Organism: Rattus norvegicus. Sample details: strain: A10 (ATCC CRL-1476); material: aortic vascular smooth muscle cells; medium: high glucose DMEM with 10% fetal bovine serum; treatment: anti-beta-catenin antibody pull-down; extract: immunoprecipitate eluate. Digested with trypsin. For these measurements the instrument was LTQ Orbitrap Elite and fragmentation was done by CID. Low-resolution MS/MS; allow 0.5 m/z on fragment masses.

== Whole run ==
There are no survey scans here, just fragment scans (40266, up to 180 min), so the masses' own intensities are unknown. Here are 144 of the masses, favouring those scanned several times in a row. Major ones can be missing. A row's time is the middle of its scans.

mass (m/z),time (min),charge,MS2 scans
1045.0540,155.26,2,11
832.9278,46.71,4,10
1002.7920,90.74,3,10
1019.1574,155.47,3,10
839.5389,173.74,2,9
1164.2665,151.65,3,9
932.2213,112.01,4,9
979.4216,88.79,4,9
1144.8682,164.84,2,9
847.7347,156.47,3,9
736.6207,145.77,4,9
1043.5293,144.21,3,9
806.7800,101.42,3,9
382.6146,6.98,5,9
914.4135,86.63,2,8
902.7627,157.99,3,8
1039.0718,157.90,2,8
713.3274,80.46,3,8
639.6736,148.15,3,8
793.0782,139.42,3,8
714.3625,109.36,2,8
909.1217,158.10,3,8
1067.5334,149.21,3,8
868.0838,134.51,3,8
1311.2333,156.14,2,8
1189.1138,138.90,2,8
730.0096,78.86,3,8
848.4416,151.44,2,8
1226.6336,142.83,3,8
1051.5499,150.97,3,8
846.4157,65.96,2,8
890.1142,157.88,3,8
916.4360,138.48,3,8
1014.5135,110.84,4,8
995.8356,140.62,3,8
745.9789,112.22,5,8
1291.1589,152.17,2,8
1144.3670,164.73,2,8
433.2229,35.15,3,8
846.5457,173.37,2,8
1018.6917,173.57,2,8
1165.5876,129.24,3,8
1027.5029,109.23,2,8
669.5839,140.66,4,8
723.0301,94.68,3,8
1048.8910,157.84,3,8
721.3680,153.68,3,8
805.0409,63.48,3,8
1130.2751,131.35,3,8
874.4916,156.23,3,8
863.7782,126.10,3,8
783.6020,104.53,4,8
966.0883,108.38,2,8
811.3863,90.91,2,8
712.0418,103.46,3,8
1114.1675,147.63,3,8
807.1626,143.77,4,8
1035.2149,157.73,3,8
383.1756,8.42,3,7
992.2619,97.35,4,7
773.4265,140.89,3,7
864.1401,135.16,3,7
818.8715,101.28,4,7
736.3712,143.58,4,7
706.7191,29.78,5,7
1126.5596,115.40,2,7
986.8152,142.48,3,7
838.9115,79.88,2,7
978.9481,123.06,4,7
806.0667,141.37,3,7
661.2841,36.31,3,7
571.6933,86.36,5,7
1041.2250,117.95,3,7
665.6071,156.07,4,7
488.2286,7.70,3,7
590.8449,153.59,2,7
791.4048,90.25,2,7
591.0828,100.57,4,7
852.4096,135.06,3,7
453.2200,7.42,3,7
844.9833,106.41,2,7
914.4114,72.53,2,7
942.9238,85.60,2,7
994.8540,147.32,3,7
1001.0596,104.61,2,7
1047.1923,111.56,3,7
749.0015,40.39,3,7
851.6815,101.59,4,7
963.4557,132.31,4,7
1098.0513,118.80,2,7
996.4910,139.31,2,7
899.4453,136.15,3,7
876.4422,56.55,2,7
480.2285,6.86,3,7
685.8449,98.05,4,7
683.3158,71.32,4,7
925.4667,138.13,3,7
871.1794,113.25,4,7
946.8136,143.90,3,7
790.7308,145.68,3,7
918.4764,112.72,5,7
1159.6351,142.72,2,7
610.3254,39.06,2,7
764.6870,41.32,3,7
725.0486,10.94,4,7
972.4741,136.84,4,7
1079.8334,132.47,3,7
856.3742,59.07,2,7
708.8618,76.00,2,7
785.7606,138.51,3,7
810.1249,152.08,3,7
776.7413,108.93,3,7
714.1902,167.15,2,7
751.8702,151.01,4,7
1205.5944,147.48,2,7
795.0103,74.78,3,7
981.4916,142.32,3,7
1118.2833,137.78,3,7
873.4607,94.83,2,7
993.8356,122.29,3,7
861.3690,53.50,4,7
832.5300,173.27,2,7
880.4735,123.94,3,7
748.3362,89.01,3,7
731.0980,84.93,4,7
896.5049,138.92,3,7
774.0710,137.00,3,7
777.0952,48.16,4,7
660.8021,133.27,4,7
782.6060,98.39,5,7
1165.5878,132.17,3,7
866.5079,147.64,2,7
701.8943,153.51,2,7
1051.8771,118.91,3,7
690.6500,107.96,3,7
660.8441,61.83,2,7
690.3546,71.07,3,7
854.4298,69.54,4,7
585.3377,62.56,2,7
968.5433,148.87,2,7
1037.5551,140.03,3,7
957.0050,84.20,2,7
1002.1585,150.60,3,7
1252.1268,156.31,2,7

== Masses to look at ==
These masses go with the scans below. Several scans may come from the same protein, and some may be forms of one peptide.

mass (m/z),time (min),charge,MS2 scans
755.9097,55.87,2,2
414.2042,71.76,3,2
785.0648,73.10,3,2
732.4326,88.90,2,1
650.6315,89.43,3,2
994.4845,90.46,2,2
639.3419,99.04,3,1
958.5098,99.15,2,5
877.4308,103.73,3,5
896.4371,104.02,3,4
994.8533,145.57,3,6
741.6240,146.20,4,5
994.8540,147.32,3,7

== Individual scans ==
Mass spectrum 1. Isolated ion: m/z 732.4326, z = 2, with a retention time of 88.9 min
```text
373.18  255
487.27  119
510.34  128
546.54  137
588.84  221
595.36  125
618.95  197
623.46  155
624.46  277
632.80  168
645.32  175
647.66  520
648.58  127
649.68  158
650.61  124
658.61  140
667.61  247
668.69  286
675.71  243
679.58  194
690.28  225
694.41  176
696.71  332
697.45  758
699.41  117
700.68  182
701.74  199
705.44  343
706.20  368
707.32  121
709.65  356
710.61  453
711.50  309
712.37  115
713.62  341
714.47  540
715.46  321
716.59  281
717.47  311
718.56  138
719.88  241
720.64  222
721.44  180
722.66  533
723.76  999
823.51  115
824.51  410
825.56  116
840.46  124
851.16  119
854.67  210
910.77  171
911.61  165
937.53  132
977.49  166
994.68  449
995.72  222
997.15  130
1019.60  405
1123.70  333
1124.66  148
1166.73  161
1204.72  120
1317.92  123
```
Proposed sequence: (cam)-LGIEGLSLHNILK (prob. 0.30)
Protein: UDP-glucose:glycoprotein glucosyltransferase 1 (Uggt1, Q9JLA3), if the peptide is right
Matched peaks: 373.18 y3, 487.27 y4, 618.95 y11^2, 624.46 y5, 647.66 y12^2, 699.41 a7, 723.76 prec-H2O^2, 824.51 y7, 825.56 y7 isotope, 840.46 b8, 937.53 y8, 977.49 b9, 994.68 y9, 995.72 y9 isotope, 1123.70 y10, 1124.66 y10 isotope, 1204.72 b11, 1317.92 b12

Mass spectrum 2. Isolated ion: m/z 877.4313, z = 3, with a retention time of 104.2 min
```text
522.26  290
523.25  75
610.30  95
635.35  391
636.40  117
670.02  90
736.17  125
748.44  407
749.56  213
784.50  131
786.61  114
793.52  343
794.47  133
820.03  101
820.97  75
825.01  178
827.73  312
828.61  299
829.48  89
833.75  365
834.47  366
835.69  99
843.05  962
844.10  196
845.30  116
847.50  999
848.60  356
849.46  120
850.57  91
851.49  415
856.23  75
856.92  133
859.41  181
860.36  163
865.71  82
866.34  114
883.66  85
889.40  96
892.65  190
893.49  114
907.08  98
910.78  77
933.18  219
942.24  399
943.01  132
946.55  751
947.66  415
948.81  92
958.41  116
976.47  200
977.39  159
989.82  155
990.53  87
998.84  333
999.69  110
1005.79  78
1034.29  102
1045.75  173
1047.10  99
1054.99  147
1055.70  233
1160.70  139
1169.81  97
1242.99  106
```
Proposed sequence: IYSHDGTDSPPDANDVVVILNNFK (prob. 0.90)
Protein: UDP-glucose:glycoprotein glucosyltransferase 1 (Uggt1, Q9JLA3)
Matched peaks: 522.26 y4, 523.25 y4 isotope, 635.35 y5, 636.40 y5 isotope, 748.44 y6, 749.56 y6 isotope, 784.50 b15-H2O^2, 793.52 b15^2, 827.73 y15^2, 843.05 b16^2, 847.50 y7, 848.60 y7 isotope, 889.40 b8, 892.65 b17^2, 942.24 b18^2, 946.55 y8, 947.66 y8 isotope, 958.41 b9-H2O, 976.47 b9, 977.39 b9 isotope, 998.84 b19^2, 1045.75 y9, 1054.99 b20^2, 1160.70 y10

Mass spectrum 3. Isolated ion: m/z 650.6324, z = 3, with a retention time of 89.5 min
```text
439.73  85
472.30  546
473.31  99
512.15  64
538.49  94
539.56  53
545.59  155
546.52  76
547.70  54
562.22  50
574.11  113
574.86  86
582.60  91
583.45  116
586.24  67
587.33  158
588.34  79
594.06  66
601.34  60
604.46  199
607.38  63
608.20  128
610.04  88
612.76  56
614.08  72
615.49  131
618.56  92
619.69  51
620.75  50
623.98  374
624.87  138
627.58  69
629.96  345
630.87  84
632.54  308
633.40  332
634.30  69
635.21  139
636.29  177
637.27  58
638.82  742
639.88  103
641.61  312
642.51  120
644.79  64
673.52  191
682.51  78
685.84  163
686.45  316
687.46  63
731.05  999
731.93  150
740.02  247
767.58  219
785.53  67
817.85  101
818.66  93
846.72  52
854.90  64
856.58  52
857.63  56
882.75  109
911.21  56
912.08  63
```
Proposed sequence: EGETYYDVVAVVDPVTR with a calcium ion in place of two protons (+37.947 Da); the site is not settled (prob. 0.90)
Protein: UDP-glucose:glycoprotein glucosyltransferase 1 (Uggt1, Q9JLA3)
Matched peaks: 472.30 y4, 473.31 y4 isotope, 562.22 b5-H2O, 583.45 b10^2, 587.33 y5, 588.34 y5 isotope, 604.46 y11^2, 623.98 b11-H2O^2, 632.54 b11^2, 673.52 b12-H2O^2, 685.84 y12^2, 686.45 y6, 687.46 y6 isotope, 731.05 b13-H2O^2, 740.02 b13^2, 767.58 y13^2, 785.53 y7, 817.85 y14^2, 856.58 y8, 882.75 y15^2

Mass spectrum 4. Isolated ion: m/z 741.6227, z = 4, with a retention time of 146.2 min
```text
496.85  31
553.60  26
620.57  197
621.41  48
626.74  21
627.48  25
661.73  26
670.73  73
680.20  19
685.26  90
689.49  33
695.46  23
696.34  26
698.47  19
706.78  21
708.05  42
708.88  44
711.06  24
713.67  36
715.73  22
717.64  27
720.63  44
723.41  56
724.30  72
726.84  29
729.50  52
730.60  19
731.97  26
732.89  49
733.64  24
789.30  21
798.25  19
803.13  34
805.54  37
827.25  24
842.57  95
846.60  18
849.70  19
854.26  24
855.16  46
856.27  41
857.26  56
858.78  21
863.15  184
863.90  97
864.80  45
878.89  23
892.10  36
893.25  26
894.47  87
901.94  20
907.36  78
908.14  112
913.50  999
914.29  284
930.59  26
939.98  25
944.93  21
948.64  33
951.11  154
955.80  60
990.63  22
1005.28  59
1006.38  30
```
Proposed sequence: IIGPLEDSELFNQDDFHLLENIILK plus a calcium ion in place of two protons (+37.947 Da), site not determined (prob. 0.40)
Protein: UDP-glucose:glycoprotein glucosyltransferase 1 (Uggt1, Q9JLA3), if the peptide is right
Matched peaks: 620.57 y10^2 or y15^3, 729.50 y6, 730.60 y6 isotope, 842.57 y7, 863.15 b15^2, 894.47 y22^3, 913.50 y23^3, 951.11 y24^3, 955.80 y8

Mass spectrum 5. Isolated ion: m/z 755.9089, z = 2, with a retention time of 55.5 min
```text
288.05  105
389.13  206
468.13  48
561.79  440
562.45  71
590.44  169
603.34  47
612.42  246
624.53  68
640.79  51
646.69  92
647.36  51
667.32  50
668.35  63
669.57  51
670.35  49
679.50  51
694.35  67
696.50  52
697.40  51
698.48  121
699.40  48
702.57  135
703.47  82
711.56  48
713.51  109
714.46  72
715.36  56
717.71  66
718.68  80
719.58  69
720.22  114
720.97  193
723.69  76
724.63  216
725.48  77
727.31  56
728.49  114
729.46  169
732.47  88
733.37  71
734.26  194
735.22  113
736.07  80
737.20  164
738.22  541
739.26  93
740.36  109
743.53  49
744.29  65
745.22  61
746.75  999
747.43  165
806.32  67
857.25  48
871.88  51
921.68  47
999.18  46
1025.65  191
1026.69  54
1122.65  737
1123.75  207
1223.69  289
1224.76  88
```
Proposed sequence: (cam)-TETPPPLASLNVSK (prob. 0.25); or TE(cam)TPPPLASLNVSK (prob. 0.10)
Positional isomers that this scan does not fully resolve.
Protein: Protein LSM12 homolog (Lsm12, A6HJG9), if the peptide is right
Matched peaks (first sequence): 288.05 b2, 389.13 b3, 468.13 b4-H2O, 561.79 y11^2, 612.42 y12^2, 647.36 y6, 746.75 prec-H2O^2, 1025.65 y10, 1026.69 y10 isotope, 1122.65 y11, 1123.75 y11 isotope, 1223.69 y12, 1224.76 y12 isotope

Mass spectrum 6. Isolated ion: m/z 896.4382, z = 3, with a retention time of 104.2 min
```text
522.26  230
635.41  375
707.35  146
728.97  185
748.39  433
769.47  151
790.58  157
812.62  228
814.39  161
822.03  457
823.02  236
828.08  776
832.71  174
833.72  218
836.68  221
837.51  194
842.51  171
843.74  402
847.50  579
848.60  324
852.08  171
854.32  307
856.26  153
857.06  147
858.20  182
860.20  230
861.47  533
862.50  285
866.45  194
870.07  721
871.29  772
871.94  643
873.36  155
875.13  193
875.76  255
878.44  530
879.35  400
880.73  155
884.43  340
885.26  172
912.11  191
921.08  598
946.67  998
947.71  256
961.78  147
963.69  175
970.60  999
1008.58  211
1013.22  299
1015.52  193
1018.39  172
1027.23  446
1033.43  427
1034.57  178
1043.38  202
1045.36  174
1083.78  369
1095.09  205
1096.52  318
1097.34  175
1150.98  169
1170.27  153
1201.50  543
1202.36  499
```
Proposed sequence: no peptide assigned

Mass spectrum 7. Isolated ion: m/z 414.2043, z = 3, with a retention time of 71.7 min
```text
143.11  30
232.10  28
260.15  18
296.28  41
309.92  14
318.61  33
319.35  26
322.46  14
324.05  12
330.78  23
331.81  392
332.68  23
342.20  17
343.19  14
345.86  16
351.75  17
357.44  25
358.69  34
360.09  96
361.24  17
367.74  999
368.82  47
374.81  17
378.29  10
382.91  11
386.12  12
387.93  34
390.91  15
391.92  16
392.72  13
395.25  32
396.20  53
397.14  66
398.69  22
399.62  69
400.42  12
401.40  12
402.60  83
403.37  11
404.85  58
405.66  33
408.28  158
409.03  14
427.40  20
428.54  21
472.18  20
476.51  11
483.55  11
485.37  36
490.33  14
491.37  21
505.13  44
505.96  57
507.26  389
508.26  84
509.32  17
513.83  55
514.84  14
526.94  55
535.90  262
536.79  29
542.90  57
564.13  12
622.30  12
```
Proposed sequence: unknown

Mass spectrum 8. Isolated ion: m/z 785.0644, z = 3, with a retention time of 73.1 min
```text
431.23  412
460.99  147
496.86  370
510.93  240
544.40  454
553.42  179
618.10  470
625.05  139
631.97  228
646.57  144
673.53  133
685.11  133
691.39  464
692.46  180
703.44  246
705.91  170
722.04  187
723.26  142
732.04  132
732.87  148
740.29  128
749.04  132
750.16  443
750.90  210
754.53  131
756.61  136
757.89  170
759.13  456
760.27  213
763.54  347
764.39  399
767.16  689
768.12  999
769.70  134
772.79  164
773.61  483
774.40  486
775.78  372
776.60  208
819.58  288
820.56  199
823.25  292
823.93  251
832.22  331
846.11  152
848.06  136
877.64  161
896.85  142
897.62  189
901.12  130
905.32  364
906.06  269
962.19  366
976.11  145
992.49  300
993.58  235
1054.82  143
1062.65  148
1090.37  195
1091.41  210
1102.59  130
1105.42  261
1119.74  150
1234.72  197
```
Proposed sequence: (cam)-ELMGMLSTSLADQDIFNAVIK (prob. 0.35)
Protein: LARGE xylosyl- and glucuronyltransferase 1 (Large1, A0A0G2K618), if the peptide is right
Matched peaks: 431.23 b3, 544.40 y5, 691.39 y6, 692.46 y6 isotope, 768.12 y14^2, 775.78 b14^2, 819.58 b7, 832.22 b15^2, 905.32 b16^2, 962.19 y18^2

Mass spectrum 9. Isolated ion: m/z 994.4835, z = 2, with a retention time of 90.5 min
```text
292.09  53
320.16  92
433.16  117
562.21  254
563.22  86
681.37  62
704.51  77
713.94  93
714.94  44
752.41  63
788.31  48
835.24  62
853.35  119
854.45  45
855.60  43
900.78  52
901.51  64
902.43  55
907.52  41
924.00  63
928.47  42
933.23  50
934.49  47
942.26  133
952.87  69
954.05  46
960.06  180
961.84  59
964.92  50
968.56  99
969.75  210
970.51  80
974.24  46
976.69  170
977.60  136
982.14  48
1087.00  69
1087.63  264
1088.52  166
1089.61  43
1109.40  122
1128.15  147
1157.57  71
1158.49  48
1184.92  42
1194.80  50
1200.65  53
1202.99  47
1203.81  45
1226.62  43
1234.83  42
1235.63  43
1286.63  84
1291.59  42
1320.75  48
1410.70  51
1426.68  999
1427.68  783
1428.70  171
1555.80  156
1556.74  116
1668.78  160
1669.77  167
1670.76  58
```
Proposed sequence: (cam)-YVLEPEISFTADNSFAK (prob. 0.70)
Protein: UDP-glucose:glycoprotein glucosyltransferase 1 (Uggt1, Q9JLA3), if the peptide is right
Matched peaks: 292.09 a2, 320.16 b2, 433.16 b3, 562.21 b4, 563.22 b4 isotope, 681.37 y6, 713.94 y13^2, 752.41 y7, 788.31 b6, 853.35 y8, 854.45 y8 isotope, 901.51 b7, 1087.63 y10, 1088.52 y10 isotope, 1200.65 y11, 1426.68 y13, 1427.68 y13 isotope, 1555.80 y14, 1556.74 y14 isotope, 1668.78 y15, 1669.77 y15 isotope

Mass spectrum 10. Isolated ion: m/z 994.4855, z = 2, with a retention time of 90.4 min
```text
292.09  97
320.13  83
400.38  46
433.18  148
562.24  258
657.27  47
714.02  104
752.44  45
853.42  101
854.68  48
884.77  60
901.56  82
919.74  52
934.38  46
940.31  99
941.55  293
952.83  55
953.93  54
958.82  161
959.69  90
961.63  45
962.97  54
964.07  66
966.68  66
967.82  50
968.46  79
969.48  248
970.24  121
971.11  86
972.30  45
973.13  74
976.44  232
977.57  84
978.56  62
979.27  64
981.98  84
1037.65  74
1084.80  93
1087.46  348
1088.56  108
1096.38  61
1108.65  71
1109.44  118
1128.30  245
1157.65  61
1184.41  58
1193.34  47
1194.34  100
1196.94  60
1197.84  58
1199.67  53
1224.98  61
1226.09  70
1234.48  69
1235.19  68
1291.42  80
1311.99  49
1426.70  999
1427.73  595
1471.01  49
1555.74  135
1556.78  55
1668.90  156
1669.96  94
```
Proposed sequence: (cam)-YVLEPEISFTADNSFAK (prob. 0.40)
Protein: UDP-glucose:glycoprotein glucosyltransferase 1 (Uggt1, Q9JLA3), if the peptide is right
Matched peaks: 292.09 a2, 320.13 b2, 433.18 b3, 562.24 b4, 714.02 y13^2, 752.44 y7, 853.42 y8, 901.56 b7, 1087.46 y10, 1088.56 y10 isotope, 1426.70 y13, 1427.73 y13 isotope, 1555.74 y14, 1556.78 y14 isotope, 1668.90 y15, 1669.96 y15 isotope

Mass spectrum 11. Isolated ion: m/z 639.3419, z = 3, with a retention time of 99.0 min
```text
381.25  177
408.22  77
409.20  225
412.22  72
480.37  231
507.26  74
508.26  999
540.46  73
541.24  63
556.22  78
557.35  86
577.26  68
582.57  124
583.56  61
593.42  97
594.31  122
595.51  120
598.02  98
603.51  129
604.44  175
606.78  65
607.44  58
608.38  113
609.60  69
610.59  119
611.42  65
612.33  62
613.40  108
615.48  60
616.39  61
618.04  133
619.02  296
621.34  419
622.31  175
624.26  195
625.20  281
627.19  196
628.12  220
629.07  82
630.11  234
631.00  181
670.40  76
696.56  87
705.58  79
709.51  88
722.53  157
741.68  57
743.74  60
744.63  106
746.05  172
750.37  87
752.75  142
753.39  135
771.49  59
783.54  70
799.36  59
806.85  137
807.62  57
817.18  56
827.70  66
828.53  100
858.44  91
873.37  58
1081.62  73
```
Proposed sequence: AVLQPSINEEIQSVFNK (prob. 0.99)
Protein: Deoxynucleotidyltransferase terminal-interacting protein 1 (Dnttip1, Q91Y53)
Matched peaks: 408.22 y3, 507.26 y4, 577.26 y5-NH3, 594.31 y5, 598.02 b11^2, 604.44 y10^2, 709.51 b7, 722.53 y6, 746.05 b14-H2O^2, 752.75 y13^2, 817.18 y14^2, 828.53 b15^2, 873.37 y15^2, 1081.62 b10

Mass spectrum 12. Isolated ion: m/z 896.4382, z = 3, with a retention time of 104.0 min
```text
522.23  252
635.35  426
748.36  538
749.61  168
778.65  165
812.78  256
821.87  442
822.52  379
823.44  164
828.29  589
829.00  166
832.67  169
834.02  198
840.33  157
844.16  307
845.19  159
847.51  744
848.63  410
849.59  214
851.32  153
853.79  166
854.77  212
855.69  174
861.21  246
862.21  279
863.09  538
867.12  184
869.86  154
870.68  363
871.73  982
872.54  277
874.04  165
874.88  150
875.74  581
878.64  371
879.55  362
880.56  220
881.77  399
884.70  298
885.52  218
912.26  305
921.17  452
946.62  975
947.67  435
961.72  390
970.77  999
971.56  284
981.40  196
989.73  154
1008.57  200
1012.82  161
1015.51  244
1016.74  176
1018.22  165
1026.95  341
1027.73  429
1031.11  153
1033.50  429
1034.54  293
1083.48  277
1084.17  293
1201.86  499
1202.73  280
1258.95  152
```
Proposed sequence: (cam)-IYSHDGTDSPPDANDVVVILNNFK (prob. 0.20); or IYSH(cam)DGTDSPPDANDVVVILNNFK (prob. 0.10)
Positional isomers that this scan does not fully resolve.
Protein: UDP-glucose:glycoprotein glucosyltransferase 1 (Uggt1, Q9JLA3), if the peptide is right
Matched peaks (first sequence): 522.23 y4, 635.35 y5, 748.36 y6, 821.87 b15^2, 828.29 y15^2, 847.51 y7, 848.63 y7 isotope, 871.73 y16^2 or b16^2, 921.17 b17^2, 946.62 y8, 947.67 y8 isotope, 970.77 b18^2, 1015.51 b9-H2O, 1018.22 b19-H2O^2, 1026.95 b19^2, 1033.50 b9, 1034.54 b9 isotope, 1083.48 b20^2

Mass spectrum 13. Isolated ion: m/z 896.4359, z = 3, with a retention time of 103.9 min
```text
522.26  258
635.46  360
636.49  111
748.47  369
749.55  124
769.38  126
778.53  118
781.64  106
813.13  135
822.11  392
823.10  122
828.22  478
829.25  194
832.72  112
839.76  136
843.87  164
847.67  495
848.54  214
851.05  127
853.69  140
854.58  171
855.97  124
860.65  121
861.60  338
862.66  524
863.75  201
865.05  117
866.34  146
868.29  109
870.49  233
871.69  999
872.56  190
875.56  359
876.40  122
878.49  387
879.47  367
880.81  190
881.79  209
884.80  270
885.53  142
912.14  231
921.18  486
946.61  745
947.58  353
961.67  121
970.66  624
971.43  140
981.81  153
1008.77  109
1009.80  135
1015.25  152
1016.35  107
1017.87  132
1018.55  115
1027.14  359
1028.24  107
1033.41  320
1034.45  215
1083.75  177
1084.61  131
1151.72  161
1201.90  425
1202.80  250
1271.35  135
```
Proposed sequence: (cam)-IYSHDGTDSPPDANDVVVILNNFK (prob. 0.15); or IYSH(cam)DGTDSPPDANDVVVILNNFK (prob. 0.15)
Positional isomers that this scan does not fully resolve.
Protein: UDP-glucose:glycoprotein glucosyltransferase 1 (Uggt1, Q9JLA3), if the peptide is right
Matched peaks (first sequence): 522.26 y4, 635.46 y5, 636.49 y5 isotope, 748.47 y6, 749.55 y6 isotope, 822.11 b15^2, 828.22 y15^2, 847.67 y7, 848.54 y7 isotope, 871.69 y16^2 or b16^2, 921.18 b17^2, 946.61 y8, 947.58 y8 isotope, 970.66 b18^2, 1027.14 b19^2, 1033.41 b9, 1034.45 b9 isotope, 1083.75 b20^2, 1271.35 b23^2

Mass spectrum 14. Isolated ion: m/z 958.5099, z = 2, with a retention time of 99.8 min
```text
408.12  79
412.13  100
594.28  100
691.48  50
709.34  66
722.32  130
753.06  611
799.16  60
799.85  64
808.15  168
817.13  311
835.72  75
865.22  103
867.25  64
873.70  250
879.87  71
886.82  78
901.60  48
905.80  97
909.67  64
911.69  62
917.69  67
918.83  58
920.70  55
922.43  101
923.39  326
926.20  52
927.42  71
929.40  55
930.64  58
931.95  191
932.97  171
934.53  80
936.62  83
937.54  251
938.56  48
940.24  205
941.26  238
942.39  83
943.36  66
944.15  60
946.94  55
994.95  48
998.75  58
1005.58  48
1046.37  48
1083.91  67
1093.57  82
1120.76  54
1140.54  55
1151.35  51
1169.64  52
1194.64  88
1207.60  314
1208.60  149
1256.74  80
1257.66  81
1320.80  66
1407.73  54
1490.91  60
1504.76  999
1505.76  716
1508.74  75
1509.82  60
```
Same neutral mass as scan 11, in a different charge state. The peaks in common include scan 11's b7, y3, y5, y6, y13^2, y14^2 and y15^2.
Proposed sequence: AVLQPSINEEIQSVFNK (prob. 0.99)
Protein: Deoxynucleotidyltransferase terminal-interacting protein 1 (Dnttip1, Q91Y53)
Matched peaks: 408.12 y3, 412.13 b4, 594.28 y5, 691.48 b7-H2O, 709.34 b7, 722.32 y6, 753.06 y13^2, 808.15 y14-H2O^2, 817.13 y14^2, 873.70 y15^2, 923.39 y16^2, 934.53 b9-H2O, 1093.57 y9, 1194.64 b11, 1207.60 y10, 1208.60 y10 isotope, 1320.80 y11, 1407.73 y12, 1490.91 b14-H2O, 1504.76 y13, 1505.76 y13 isotope, 1508.74 b14, 1509.82 b14 isotope

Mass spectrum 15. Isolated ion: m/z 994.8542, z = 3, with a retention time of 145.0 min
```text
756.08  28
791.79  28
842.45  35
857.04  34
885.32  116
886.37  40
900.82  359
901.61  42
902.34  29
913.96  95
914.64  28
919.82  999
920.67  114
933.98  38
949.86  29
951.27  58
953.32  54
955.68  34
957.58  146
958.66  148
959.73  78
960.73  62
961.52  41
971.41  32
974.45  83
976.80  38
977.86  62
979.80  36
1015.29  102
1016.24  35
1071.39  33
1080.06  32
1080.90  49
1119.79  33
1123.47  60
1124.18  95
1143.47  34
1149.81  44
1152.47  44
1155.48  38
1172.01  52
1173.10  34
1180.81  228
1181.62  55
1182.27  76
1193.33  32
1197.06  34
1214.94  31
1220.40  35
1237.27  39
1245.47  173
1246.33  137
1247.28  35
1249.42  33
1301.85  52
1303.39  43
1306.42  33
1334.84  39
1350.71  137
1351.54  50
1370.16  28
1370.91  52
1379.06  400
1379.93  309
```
Proposed sequence: IIGPLEDSELFNQDDFH(cam)LLENIILK (prob. 0.70); or IIGPLEDSELFNQDD(cam)FHLLENIILK (prob. 0.05); or IIGPLEDSELFNQD(cam)DFHLLENIILK (prob. 0.05)
Positional isomers that this scan does not fully resolve.
Protein: UDP-glucose:glycoprotein glucosyltransferase 1 (Uggt1, Q9JLA3)
Matched peaks (first sequence): 842.45 y7, 885.32 y14^2, 900.82 y22^3, 919.82 y23^3, 955.68 y8, 957.58 y24^3, 958.66 y15^2, 1015.29 y16^2, 1149.81 y9, 1180.81 y19^2, 1245.47 y20^2, 1379.06 y23^2

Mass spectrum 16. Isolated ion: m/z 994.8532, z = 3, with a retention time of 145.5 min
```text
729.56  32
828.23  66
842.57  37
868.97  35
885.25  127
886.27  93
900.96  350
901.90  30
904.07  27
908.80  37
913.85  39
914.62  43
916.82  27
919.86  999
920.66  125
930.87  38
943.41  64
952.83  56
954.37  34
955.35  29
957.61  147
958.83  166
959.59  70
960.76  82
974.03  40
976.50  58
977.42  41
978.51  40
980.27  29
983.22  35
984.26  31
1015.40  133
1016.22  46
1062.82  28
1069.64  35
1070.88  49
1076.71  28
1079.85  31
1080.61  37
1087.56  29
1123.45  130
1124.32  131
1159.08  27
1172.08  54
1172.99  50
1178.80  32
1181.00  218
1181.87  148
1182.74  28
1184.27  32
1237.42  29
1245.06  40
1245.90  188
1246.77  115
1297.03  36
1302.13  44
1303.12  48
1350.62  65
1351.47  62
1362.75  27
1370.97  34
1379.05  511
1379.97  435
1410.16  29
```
Proposed sequence: IIGPLEDSELFNQDDFH(cam)LLENIILK (prob. 0.50); or IIGPLEDSELFNQDD(cam)FHLLENIILK (prob. 0.10); or IIGPLEDSELFNQD(cam)DFHLLENIILK (prob. 0.10)
Positional isomers that this scan does not fully resolve.
Protein: UDP-glucose:glycoprotein glucosyltransferase 1 (Uggt1, Q9JLA3), if the peptide is right
Matched peaks (first sequence): 842.57 y7, 885.25 y14^2, 919.86 y23^3, 954.37 b9, 958.83 y15^2, 1015.40 y16^2, 1123.45 y18^2, 1181.00 y19^2, 1379.05 y23^2

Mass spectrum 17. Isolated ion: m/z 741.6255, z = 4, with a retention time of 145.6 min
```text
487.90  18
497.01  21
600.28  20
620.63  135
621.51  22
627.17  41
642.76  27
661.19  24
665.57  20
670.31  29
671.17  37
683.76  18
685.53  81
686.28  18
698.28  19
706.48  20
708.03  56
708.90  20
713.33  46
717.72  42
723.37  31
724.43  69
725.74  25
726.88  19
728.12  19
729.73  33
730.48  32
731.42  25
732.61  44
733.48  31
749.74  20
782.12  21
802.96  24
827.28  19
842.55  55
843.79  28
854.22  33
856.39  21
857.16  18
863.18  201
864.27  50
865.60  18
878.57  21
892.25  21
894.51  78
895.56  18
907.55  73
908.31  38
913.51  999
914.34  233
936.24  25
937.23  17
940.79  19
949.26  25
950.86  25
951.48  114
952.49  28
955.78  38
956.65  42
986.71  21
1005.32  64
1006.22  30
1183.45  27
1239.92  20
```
Proposed sequence: IIGPLEDSELFNQDDFHLLENIILK + a potassium ion in place of a proton (+37.956 Da) (site open) (prob. 0.90)
Protein: UDP-glucose:glycoprotein glucosyltransferase 1 (Uggt1, Q9JLA3)
Matched peaks: 620.63 y10^2 or y15^3, 842.55 y7, 863.18 b15^2, 913.51 y23^3, 955.78 y8, 986.71 y16^2

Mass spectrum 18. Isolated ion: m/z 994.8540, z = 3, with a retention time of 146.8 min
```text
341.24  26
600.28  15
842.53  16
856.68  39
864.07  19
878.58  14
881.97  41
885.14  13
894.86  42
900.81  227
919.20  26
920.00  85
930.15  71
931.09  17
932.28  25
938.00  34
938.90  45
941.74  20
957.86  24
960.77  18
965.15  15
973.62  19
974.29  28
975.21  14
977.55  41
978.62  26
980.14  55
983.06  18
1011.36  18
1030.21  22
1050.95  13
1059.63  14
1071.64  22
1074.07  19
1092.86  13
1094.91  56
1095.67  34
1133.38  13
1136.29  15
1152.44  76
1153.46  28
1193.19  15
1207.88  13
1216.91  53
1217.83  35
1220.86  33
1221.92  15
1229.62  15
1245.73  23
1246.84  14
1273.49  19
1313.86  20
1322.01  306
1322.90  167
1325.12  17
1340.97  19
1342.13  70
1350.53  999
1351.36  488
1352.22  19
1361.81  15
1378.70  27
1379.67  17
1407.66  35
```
Proposed sequence: (cam)-IIGPLEDSELFNQDDFHLLENIILK (prob. 0.65)
Protein: UDP-glucose:glycoprotein glucosyltransferase 1 (Uggt1, Q9JLA3), if the peptide is right
Matched peaks: 341.24 b3, 856.68 y14^2, 900.81 y23^3, 930.15 y15^2, 977.55 y16-H2O^2, 1094.91 y18^2, 1216.91 y20^2, 1322.01 y22^2, 1350.53 y23^2

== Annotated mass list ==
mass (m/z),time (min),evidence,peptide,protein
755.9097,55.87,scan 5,(cam)-TETPPPLASLNVSK (only a guess),"Lsm12, if the peptide is right"
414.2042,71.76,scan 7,not assigned,-
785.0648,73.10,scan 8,(cam)-ELMGMLSTSLADQDIFNAVIK (only a guess),"Large1, if the peptide is right"
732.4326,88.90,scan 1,(cam)-LGIEGLSLHNILK (only a guess),"Uggt1, if the peptide is right"
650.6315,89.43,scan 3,EGETYYDVVAVVDPVTR + a calcium ion in place of two protons (+37.947 Da) (site open),Uggt1
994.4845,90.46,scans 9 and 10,(cam)-YVLEPEISFTADNSFAK (uncertain),"Uggt1, if the peptide is right"
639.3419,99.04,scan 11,AVLQPSINEEIQSVFNK,Dnttip1
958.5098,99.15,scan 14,AVLQPSINEEIQSVFNK,Dnttip1
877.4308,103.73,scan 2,IYSHDGTDSPPDANDVVVILNNFK,Uggt1
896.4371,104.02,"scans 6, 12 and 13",(cam)-IYSHDGTDSPPDANDVVVILNNFK (only a guess),"Uggt1, if the peptide is right"
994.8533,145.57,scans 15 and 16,IIGPLEDSELFNQDDFH(cam)LLENIILK (site uncertain),Uggt1
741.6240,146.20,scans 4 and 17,IIGPLEDSELFNQDDFHLLENIILK + a potassium ion in place of a proton (+37.956 Da) (site open),Uggt1
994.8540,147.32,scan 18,(cam)-IIGPLEDSELFNQDDFHLLENIILK (uncertain),"Uggt1, if the peptide is right"

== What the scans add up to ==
- Scans 2, 3, 15 and 17: 3 peptides of UDP-glucose:glycoprotein glucosyltransferase 1 (Uggt1, Q9JLA3). These scans cover residues 899-923, 982-998 and 1178-1201 of its 1551 residues. Scans 1, 4, 9, 10, 12, 13, 16 and 18 may belong here too.